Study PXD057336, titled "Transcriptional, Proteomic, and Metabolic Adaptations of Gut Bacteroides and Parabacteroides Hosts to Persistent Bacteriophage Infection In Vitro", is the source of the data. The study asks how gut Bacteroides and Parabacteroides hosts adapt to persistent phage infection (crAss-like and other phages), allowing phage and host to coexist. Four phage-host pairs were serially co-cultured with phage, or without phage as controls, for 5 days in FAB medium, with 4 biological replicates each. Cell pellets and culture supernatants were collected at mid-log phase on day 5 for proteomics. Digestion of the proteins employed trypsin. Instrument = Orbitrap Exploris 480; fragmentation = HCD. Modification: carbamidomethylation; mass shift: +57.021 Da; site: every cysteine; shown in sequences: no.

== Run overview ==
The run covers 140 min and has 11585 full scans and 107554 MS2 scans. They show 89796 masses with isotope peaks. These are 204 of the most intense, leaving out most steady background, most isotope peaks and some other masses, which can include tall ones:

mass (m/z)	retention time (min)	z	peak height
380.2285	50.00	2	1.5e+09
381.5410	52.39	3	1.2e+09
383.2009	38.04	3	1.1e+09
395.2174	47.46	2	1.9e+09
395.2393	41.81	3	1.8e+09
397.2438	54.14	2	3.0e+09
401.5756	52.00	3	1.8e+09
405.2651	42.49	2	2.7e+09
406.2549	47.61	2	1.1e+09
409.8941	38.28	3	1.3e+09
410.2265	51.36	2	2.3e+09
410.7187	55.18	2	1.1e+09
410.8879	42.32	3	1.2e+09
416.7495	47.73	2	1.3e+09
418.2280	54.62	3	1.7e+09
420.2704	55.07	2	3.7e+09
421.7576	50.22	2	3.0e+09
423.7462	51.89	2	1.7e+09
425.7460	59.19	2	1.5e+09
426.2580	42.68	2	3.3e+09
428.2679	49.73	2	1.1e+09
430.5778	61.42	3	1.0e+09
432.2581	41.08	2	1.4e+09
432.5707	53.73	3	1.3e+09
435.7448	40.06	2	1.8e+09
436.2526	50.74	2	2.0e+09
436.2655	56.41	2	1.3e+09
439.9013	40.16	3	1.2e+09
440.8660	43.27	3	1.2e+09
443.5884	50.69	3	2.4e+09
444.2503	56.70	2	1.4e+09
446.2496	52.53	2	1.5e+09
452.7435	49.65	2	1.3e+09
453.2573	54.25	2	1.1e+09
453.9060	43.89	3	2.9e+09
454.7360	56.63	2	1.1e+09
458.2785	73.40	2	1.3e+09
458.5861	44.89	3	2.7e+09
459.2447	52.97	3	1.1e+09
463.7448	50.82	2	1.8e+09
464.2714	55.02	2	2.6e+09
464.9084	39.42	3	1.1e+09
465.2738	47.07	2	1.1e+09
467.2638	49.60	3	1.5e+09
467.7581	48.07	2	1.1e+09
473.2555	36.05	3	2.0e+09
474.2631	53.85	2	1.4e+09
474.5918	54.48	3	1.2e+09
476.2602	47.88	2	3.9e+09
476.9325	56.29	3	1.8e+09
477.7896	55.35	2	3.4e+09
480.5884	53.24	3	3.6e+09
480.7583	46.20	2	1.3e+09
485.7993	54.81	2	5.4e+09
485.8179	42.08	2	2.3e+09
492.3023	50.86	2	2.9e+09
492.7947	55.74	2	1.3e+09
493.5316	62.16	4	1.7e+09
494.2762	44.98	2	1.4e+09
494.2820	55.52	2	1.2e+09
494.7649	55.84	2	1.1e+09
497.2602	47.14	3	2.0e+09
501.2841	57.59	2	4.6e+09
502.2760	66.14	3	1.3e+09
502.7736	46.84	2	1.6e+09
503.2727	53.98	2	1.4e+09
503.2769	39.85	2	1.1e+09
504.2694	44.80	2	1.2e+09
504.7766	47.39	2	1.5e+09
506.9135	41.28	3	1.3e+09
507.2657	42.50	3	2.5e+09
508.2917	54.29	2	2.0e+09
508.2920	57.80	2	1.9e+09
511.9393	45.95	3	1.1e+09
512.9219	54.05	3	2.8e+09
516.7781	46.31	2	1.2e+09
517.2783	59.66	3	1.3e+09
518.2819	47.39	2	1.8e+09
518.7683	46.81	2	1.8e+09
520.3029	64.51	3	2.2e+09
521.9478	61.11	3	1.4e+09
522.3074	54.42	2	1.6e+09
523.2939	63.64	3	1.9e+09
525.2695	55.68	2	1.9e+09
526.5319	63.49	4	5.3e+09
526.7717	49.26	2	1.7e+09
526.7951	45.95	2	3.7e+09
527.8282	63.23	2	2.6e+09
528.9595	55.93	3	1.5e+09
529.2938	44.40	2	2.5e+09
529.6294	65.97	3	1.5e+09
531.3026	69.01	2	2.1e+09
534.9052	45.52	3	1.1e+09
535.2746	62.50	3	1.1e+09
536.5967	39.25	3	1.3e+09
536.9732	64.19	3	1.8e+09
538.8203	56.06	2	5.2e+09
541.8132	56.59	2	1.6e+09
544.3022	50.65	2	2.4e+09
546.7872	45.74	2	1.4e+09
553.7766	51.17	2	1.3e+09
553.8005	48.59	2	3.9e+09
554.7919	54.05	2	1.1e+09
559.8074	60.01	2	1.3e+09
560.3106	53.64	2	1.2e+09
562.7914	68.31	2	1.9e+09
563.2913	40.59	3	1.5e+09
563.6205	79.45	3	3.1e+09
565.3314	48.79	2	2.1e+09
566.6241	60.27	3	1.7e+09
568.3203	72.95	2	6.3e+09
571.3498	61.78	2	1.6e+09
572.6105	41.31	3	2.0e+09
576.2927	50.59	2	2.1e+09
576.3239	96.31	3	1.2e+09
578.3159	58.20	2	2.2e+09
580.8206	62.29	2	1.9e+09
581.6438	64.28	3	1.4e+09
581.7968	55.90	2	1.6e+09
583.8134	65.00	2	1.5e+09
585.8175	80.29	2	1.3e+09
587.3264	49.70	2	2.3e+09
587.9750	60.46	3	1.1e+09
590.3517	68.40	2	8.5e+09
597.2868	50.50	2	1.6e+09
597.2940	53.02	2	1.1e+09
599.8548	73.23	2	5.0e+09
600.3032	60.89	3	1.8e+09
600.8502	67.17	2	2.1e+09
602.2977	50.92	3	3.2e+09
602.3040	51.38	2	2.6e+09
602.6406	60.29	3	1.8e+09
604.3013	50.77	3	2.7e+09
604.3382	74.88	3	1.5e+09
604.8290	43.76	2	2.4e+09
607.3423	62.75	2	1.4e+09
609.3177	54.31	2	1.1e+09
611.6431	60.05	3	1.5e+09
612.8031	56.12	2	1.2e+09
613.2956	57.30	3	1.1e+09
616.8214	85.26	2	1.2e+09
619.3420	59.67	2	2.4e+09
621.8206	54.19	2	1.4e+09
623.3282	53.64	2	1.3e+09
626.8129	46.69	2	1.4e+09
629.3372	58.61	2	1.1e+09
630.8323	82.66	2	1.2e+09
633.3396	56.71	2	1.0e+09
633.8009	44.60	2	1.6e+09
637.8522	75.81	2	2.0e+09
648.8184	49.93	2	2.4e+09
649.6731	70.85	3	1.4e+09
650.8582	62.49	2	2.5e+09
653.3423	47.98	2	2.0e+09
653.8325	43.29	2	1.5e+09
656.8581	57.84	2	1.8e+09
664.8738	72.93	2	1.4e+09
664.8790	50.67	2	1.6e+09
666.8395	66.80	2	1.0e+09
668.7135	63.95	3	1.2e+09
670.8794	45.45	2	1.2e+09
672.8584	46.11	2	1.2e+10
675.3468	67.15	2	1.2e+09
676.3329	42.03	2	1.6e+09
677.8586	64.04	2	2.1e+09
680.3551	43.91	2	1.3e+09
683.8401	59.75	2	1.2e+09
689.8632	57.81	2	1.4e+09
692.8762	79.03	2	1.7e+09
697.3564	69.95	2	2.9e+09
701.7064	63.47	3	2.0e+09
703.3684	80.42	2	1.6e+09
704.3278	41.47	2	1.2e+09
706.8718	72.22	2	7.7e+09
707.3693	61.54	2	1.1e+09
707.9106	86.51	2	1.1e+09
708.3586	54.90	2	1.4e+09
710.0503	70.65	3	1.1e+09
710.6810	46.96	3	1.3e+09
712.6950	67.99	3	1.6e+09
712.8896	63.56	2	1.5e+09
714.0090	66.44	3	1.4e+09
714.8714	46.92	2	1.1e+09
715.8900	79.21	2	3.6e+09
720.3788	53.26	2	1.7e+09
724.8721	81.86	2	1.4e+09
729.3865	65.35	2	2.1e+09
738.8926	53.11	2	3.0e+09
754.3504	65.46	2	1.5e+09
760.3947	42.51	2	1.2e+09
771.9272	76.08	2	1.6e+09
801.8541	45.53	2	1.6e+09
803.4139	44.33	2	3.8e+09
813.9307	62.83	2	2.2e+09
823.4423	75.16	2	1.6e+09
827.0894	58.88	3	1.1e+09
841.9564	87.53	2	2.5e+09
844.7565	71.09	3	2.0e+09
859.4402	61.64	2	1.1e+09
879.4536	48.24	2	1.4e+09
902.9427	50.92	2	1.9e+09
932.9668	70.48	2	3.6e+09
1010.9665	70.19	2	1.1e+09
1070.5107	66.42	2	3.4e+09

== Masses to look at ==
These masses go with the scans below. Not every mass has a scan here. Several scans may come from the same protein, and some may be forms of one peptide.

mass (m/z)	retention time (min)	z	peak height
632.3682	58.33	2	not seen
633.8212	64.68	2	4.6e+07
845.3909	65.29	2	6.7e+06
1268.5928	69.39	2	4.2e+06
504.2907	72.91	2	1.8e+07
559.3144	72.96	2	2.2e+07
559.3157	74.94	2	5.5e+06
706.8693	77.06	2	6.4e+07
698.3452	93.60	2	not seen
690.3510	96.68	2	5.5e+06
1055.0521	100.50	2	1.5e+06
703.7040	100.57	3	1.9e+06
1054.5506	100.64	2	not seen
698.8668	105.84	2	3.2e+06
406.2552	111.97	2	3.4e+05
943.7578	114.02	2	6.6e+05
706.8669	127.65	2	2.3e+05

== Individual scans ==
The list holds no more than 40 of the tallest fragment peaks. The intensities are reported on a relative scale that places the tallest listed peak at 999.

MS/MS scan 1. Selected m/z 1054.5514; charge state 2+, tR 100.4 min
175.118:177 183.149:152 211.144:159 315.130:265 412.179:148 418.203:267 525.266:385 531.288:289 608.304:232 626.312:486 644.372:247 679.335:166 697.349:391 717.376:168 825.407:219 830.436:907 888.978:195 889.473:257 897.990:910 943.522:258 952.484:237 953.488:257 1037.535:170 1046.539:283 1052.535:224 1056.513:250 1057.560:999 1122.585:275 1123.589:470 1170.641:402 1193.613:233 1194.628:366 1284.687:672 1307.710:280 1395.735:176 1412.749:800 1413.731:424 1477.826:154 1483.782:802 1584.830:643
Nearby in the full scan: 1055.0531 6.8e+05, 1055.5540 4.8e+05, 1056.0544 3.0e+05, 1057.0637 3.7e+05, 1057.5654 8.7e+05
Ions assigned: 175.118 -> y1, 418.203 -> y3, 531.288 -> y4, 644.372 -> y5, 830.436 -> y7, 943.522 -> y8, 1057.560 -> y9, 1170.641 -> y10, 1284.687 -> y11, 1412.749 -> y12, 1483.782 -> y13, 1584.830 -> y14, 897.990 -> y16++, 888.978 -> y16-H2O++, 889.473 -> y16-NH3++, 608.304 -> b7-NH3, 679.335 -> b8-NH3, 183.149 -> PL-CO internal, 211.144 -> PL internal
Peptide: AGANPLTAQNINIGEILNER, good

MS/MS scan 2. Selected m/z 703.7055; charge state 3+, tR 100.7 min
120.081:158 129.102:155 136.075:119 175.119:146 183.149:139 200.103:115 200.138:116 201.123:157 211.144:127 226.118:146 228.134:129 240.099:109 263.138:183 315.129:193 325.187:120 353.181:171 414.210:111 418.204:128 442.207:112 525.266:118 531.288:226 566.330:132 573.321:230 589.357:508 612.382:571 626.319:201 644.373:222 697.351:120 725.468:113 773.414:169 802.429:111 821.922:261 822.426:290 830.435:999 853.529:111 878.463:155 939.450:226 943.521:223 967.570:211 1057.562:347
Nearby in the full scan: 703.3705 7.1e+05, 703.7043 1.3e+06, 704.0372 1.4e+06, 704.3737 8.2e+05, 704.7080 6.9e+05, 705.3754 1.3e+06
Ions assigned: 175.119 -> y1, 418.204 -> y3, 531.288 -> y4, 644.373 -> y5, 773.414 -> y6, 830.435 -> y7, 943.521 -> y8, 1057.562 -> y9, 200.103 -> b3, 315.129 -> b4, 525.266 -> b6, 626.319 -> b7, 697.351 -> b8, 939.450 -> b10, 183.149 -> PL-CO internal, 200.138 -> NI-CO internal, 211.144 -> PL internal, 228.134 -> NI internal
Peptide: AGADPLTAQNINIGEILNER, firm

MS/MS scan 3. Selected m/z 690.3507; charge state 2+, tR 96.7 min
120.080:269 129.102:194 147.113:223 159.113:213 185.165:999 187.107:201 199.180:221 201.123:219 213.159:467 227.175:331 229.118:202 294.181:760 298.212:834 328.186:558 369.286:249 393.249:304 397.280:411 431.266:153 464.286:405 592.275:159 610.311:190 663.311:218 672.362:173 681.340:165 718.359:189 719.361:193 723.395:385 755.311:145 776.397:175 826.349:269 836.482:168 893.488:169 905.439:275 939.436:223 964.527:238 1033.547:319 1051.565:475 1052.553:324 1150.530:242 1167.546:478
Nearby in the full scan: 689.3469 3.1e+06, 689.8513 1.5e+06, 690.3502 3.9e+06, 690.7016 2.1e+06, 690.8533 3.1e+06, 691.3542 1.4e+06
Ions assigned: 755.311 -> y7, 826.349 -> y8, 939.436 -> y9, 1167.546 -> y11, 213.159 -> b2, 328.186 -> b3, 893.488 -> b8, 964.527 -> b9, 1051.565 -> b10, 1033.547 -> b10-H2O, 185.165 -> a2, 681.340 -> precursor-H2O++, 298.212 -> LIA internal
Peptide: VLDLIAHMASVN(-17.03)N, speculative; or VLDLIAHMASVNN(-17.03), speculative

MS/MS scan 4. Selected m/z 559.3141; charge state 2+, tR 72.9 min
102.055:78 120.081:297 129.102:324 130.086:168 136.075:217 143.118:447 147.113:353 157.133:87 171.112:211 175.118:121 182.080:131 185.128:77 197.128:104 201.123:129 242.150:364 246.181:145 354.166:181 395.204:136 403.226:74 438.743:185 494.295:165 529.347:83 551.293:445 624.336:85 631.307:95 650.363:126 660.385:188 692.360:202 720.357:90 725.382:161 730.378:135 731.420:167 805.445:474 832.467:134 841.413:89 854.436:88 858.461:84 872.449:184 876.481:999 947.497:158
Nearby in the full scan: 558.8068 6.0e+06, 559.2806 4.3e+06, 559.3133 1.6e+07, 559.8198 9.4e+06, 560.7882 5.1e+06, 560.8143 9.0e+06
Ions assigned: 147.113 -> y1, 246.181 -> y2, 494.295 -> y4, 692.360 -> y6, 805.445 -> y7, 403.226 -> y7++, 876.481 -> y8, 438.743 -> y8++, 242.150 -> b3, 624.336 -> b7, 725.382 -> b8, 872.449 -> b9, 129.102 -> y1-H2O, 130.086 -> y1-NH3, 854.436 -> b9-H2O, 143.118 -> GI-CO internal, 157.133 -> IA-CO internal, 171.112 -> GI internal, 185.128 -> IA internal, 120.081 -> immonium F
Peptide: AGIALTD(-18.01)TFVK, tentative; or AGIALT(-18.01)DTFVK, tentative

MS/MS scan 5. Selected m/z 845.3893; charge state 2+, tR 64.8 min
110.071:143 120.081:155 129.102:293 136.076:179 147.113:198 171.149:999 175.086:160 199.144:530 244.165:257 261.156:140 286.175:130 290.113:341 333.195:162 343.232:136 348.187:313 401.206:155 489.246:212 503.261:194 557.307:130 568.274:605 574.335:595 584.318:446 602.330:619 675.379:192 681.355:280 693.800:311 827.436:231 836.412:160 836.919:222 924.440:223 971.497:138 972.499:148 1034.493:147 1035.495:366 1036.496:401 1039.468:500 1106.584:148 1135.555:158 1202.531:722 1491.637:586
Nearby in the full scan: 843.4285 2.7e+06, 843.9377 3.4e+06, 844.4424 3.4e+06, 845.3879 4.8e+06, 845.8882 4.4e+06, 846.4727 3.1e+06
Ions assigned: 147.113 -> y1, 261.156 -> y2, 348.187 -> y3, 568.274 -> y5, 681.355 -> y6, 924.440 -> y8, 1039.468 -> y9, 1202.531 -> y10, 1491.637 -> y12, 199.144 -> b2, 286.175 -> b3, 129.102 -> y1-H2O, 693.800 -> y11-H2O++, 171.149 -> a2, 290.113 -> SW(+15.99) internal, 136.076 -> immonium Y
Peptide: VVSW(+15.99)YDNEIGYSNK, good

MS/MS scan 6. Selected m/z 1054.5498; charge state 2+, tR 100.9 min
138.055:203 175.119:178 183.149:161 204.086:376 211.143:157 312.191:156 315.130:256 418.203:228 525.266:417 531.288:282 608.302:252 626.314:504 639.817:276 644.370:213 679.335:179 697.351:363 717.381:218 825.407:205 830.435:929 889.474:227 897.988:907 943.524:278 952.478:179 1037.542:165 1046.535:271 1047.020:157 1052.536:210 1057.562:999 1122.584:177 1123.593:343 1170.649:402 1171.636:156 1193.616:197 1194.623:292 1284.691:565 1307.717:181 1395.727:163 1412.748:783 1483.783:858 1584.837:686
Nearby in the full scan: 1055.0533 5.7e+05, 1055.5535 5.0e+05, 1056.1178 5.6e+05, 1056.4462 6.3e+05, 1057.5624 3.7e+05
Same precursor as scan 1 and at about the same time. The peaks in common include that scan's y8, y9, y10, y11, y12, y13, y14 and y16++.
Ions assigned: 175.119 -> y1, 418.203 -> y3, 531.288 -> y4, 644.370 -> y5, 830.435 -> y7, 943.524 -> y8, 1057.562 -> y9, 1170.649 -> y10, 1284.691 -> y11, 1412.748 -> y12, 1483.783 -> y13, 1584.837 -> y14, 897.988 -> y16++, 1395.727 -> y12-NH3, 889.474 -> y16-NH3++, 608.302 -> b7-NH3, 679.335 -> b8-NH3, 183.149 -> PL-CO internal, 211.143 -> PL internal, 312.191 -> PLT internal
Peptide: AGANPLTAQNINIGEILNER, good

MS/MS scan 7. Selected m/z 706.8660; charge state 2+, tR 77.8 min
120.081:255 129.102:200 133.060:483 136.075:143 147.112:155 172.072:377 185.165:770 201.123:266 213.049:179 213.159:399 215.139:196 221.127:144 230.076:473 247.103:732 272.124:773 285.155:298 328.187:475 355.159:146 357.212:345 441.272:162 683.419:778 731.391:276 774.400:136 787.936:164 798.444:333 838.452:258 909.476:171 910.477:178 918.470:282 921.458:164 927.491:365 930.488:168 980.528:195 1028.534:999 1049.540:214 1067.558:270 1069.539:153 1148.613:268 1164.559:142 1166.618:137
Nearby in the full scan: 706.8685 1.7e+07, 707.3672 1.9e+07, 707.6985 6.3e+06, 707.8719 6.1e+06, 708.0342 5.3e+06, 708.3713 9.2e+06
Ions assigned: 133.060 -> y1, 247.103 -> y2, 213.159 -> b2, 328.187 -> b3, 441.272 -> b4, 909.476 -> b8, 980.528 -> b9, 1067.558 -> b10, 1166.618 -> b11, 230.076 -> y2-NH3, 1049.540 -> b10-H2O, 1148.613 -> b11-H2O, 185.165 -> a2, 910.477 -> b8 M+1
Peptide: VLDLIAHM(+15.99)ASVNN, fair

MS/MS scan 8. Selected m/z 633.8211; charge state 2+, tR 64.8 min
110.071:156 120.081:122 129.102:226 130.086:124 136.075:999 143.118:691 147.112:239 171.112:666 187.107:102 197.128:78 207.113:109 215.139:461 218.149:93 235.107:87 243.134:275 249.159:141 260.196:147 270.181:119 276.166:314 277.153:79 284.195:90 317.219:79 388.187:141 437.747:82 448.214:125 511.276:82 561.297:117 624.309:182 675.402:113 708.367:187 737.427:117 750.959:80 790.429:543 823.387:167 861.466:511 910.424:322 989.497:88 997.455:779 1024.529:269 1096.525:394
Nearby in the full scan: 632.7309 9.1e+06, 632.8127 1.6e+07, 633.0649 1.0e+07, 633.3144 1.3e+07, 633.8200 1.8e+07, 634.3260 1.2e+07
Ions assigned: 276.166 -> y2, 448.214 -> y4, 561.297 -> y5, 708.367 -> y6, 823.387 -> y7, 910.424 -> y8, 997.455 -> y9, 1096.525 -> y10, 171.112 -> b2, 270.181 -> b3, 143.118 -> a2, 187.107 -> VS internal, 120.081 -> immonium F
Peptide: AVVSSDFLGDTR, firm

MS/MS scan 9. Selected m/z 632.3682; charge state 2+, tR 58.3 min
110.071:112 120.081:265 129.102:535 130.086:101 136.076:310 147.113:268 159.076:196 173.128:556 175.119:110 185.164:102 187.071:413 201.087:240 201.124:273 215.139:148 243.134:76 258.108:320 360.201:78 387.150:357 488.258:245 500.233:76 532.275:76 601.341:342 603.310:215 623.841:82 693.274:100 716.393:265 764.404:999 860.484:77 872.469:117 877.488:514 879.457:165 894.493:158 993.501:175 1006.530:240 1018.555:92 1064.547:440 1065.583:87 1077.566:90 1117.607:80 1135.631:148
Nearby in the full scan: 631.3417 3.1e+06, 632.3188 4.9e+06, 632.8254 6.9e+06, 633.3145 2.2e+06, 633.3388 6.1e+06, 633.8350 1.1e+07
Ions assigned: 147.113 -> y1, 894.493 -> y8, 1135.631 -> y11, 1018.555 -> b10, 129.102 -> y1-H2O, 130.086 -> y1-NH3, 120.081 -> immonium F
Peptide: KAGIALTDTFVK, good

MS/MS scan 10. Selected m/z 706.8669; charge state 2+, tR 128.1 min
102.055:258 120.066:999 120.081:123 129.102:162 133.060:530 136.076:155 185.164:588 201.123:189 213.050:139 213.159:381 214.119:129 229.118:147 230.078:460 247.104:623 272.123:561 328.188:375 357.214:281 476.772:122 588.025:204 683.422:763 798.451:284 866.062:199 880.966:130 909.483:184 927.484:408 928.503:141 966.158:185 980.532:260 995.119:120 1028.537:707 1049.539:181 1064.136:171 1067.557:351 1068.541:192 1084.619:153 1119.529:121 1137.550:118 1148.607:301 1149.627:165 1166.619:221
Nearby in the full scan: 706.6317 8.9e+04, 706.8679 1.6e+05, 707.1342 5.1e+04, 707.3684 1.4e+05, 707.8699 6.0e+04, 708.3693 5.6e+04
Ions assigned: 133.060 -> y1, 247.104 -> y2, 213.159 -> b2, 328.188 -> b3, 909.483 -> b8, 980.532 -> b9, 1067.557 -> b10, 1166.619 -> b11, 230.078 -> y2-NH3, 1049.539 -> b10-H2O, 1148.607 -> b11-H2O, 185.164 -> a2
Peptide: VLDLIAHM(+15.99)ASVNN, fair

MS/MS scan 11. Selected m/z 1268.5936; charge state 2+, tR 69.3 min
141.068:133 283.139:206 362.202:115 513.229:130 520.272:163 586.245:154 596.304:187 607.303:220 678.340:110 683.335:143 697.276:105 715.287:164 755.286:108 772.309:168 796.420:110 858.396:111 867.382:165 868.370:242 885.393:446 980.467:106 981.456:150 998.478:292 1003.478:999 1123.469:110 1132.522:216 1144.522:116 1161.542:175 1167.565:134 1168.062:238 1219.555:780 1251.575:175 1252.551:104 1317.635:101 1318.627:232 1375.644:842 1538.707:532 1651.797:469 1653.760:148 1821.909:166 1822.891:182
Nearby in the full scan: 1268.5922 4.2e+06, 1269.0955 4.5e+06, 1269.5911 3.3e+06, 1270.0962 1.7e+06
Ions assigned: 362.202 -> y4, 520.272 -> y6, 607.303 -> y7, 678.340 -> y8, 1003.478 -> y11, 1132.522 -> y12, 1219.555 -> y13, 1318.627 -> y14, 1375.644 -> y15, 1538.707 -> y16, 1651.797 -> y17, 1821.909 -> y19, 1167.565 -> y24++, 586.245 -> b6, 715.287 -> b7, 772.309 -> b8, 885.393 -> b9, 998.478 -> b10, 1161.542 -> b11, 1317.635 -> b13, 697.276 -> b7-H2O, 755.286 -> b8-NH3, 867.382 -> b9-H2O, 868.370 -> b9-NH3, 980.467 -> b10-H2O, 981.456 -> b10-NH3, 1144.522 -> b11-NH3, 283.139 -> PAN internal, 513.229 -> PANTE internal, 1168.062 -> y24++ M+1
Peptide: SDPANTEGILYGVSEPNNASGTGSAK, firm

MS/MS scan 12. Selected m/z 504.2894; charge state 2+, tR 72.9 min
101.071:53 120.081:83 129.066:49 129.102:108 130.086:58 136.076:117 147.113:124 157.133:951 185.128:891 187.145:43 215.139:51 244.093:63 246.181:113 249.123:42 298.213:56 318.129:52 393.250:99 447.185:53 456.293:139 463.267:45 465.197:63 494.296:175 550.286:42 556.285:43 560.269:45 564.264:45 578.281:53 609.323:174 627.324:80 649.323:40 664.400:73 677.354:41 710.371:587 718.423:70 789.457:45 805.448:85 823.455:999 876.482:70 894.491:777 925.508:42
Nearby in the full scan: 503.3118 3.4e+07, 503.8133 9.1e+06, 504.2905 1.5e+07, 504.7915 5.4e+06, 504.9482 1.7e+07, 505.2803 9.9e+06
Ions assigned: 147.113 -> y1, 246.181 -> y2, 393.250 -> y3, 494.296 -> y4, 609.323 -> y5, 710.371 -> y6, 823.455 -> y7, 894.491 -> y8, 185.128 -> b2, 298.213 -> b3, 129.102 -> y1-H2O, 130.086 -> y1-NH3, 805.448 -> y7-H2O, 876.482 -> y8-H2O, 157.133 -> a2, 187.145 -> LT-CO internal, 215.139 -> LT internal, 249.123 -> TF internal, 318.129 -> TDT internal, 465.197 -> TDTF internal, 120.081 -> immonium F
Peptide: IALTDTFVK, firm

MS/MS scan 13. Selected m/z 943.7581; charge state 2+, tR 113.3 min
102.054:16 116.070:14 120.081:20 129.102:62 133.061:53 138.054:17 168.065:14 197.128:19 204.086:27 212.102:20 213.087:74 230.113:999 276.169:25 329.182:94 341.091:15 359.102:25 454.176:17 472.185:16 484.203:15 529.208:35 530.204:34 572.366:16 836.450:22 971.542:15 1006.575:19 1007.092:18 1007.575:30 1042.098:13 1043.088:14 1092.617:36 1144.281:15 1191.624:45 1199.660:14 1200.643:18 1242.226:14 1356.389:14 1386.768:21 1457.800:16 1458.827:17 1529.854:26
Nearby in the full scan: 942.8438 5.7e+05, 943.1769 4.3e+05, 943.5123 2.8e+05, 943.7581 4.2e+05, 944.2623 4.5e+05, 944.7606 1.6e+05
Ions assigned: none
Peptide: no reliable match

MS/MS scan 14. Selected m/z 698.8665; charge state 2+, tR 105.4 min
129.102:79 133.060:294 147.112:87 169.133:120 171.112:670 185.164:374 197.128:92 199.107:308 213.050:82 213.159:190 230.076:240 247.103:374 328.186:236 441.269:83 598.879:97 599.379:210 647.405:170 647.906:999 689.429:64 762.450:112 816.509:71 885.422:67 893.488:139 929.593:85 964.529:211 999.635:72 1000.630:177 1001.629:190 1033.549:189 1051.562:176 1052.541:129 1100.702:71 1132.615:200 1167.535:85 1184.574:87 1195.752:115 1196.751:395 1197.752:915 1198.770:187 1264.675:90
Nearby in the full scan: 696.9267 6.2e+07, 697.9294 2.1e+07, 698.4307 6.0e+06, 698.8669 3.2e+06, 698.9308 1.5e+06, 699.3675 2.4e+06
Ions assigned: 133.060 -> y1, 247.103 -> y2, 1184.574 -> y11, 213.159 -> b2, 328.186 -> b3, 441.269 -> b4, 762.450 -> b7, 893.488 -> b8, 964.529 -> b9, 1051.562 -> b10, 1264.675 -> b12, 230.076 -> y2-NH3, 1167.535 -> y11-NH3, 1033.549 -> b10-H2O, 1132.615 -> b11-H2O, 185.164 -> a2
Peptide: VLDLIAHMASVNN, firm

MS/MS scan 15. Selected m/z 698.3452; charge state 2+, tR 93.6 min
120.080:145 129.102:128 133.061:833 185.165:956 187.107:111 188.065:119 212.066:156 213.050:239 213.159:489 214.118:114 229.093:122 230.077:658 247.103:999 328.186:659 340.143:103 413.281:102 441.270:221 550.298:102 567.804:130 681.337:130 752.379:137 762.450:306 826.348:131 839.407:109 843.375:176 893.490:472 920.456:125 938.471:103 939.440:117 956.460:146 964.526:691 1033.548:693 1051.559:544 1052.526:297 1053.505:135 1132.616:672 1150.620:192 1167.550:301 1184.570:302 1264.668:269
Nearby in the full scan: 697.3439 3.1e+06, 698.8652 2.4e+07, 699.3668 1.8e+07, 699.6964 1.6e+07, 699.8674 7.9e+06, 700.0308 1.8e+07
Relative to scan 14, the neutral mass is about 1.04 Da lighter. Shared peaks include scan 14's b2, b3, b4, b7 and y1.
Ions assigned: 133.061 -> y1, 230.077 -> y2, 213.159 -> b2, 328.186 -> b3, 441.270 -> b4, 762.450 -> b7, 212.066 -> y2-H2O, 213.050 -> y2-NH3, 185.165 -> a2
Peptide: VLDLIAHM(+15.99)ASVN(-17.03)N, fair

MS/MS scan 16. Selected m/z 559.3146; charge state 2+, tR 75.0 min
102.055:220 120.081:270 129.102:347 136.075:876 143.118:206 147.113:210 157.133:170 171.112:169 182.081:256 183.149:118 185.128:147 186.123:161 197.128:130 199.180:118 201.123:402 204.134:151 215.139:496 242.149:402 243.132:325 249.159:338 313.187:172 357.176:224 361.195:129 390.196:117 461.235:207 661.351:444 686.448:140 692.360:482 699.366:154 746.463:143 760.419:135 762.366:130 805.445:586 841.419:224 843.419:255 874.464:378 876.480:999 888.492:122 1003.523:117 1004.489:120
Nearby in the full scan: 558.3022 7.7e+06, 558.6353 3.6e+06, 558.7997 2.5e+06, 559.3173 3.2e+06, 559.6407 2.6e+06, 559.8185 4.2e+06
Ions assigned: 147.113 -> y1, 692.360 -> y6, 805.445 -> y7, 876.480 -> y8, 242.149 -> b3, 313.187 -> b4, 129.102 -> y1-H2O, 120.081 -> immonium F
Peptide: AGIALTD(-18.01)TFVK, speculative; or AGIALTDT(-18.01)FVK, speculative; or AGIALT(-18.01)DTFVK, speculative

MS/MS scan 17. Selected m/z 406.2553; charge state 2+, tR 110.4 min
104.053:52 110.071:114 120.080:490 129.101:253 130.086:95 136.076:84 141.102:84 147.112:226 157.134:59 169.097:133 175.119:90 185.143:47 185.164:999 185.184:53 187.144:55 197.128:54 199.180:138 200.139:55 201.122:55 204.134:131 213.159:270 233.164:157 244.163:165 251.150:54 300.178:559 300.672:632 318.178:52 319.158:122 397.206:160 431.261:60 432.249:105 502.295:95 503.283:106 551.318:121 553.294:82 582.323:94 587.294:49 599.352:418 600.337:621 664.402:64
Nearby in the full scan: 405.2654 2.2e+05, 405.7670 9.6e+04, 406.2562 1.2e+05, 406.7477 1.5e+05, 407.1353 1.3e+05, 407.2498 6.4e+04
Ions assigned: 147.112 -> y1, 204.134 -> y2, 318.178 -> y3, 431.261 -> y4, 502.295 -> y5, 599.352 -> y6, 300.178 -> y6++, 213.159 -> b2, 129.101 -> y1-H2O, 130.086 -> y1-NH3, 582.323 -> y6-NH3, 185.164 -> a2, 141.102 -> PA-CO internal, 169.097 -> PA internal
Peptide: VIPALNGK, firm

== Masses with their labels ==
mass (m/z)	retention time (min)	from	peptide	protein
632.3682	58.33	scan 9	KAGIALTDTFVK	gap
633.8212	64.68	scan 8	AVVSSDFLGDTR	gap
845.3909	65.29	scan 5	VVSW(+15.99)YDNEIGYSNK	gap
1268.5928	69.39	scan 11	SDPANTEGILYGVSEPNNASGTGSAK	SusD family protein (A0A6N2SUC0)
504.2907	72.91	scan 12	IALTDTFVK	gap
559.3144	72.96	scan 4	AGIALTD(-18.01)TFVK (site uncertain)	gap
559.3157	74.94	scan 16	AGIALTD(-18.01)TFVK (only a guess)	gap, if the peptide is right
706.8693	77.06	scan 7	VLDLIAHM(+15.99)ASVNN (uncertain)	gap, if the peptide is right
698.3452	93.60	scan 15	VLDLIAHM(+15.99)ASVN(-17.03)N (uncertain)	gap, if the peptide is right
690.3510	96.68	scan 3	VLDLIAHMASVN(-17.03)N (only a guess)	gap, if the peptide is right
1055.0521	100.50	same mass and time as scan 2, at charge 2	AGADPLTAQNINIGEILNER	SusD family protein (A0A6N2SUC0) (or a close relative)
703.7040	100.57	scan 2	AGADPLTAQNINIGEILNER	SusD family protein (A0A6N2SUC0) (or a close relative)
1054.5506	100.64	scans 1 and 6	AGANPLTAQNINIGEILNER	SusD family protein (A0A6N2SUC0)
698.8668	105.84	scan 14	VLDLIAHMASVNN	gap
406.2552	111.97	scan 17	VIPALNGK	gap
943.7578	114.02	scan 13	unknown	-
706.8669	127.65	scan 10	VLDLIAHM(+15.99)ASVNN (uncertain)	gap, if the peptide is right

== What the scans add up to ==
- Scans 1, 2, 6 and 11: 3 peptides of SusD family protein (BILFYP9_01239, A0A6N2SUC0, Bacteroides intestinalis). These scans cover residues 277-302 and 486-505 of its 636 residues. 1 of the peptides could also come from a close relative.
- Scans 4, 5, 8, 9, 12, 14 and 17: 7 peptides of Glyceraldehyde-3-phosphate dehydrogenase (gap, A0A415N8F4, Bacteroides intestinalis). These scans cover residues 220-227, 280-291 and 298-336 of its 336 residues. Scans 3, 7, 10, 15 and 16 may belong here too.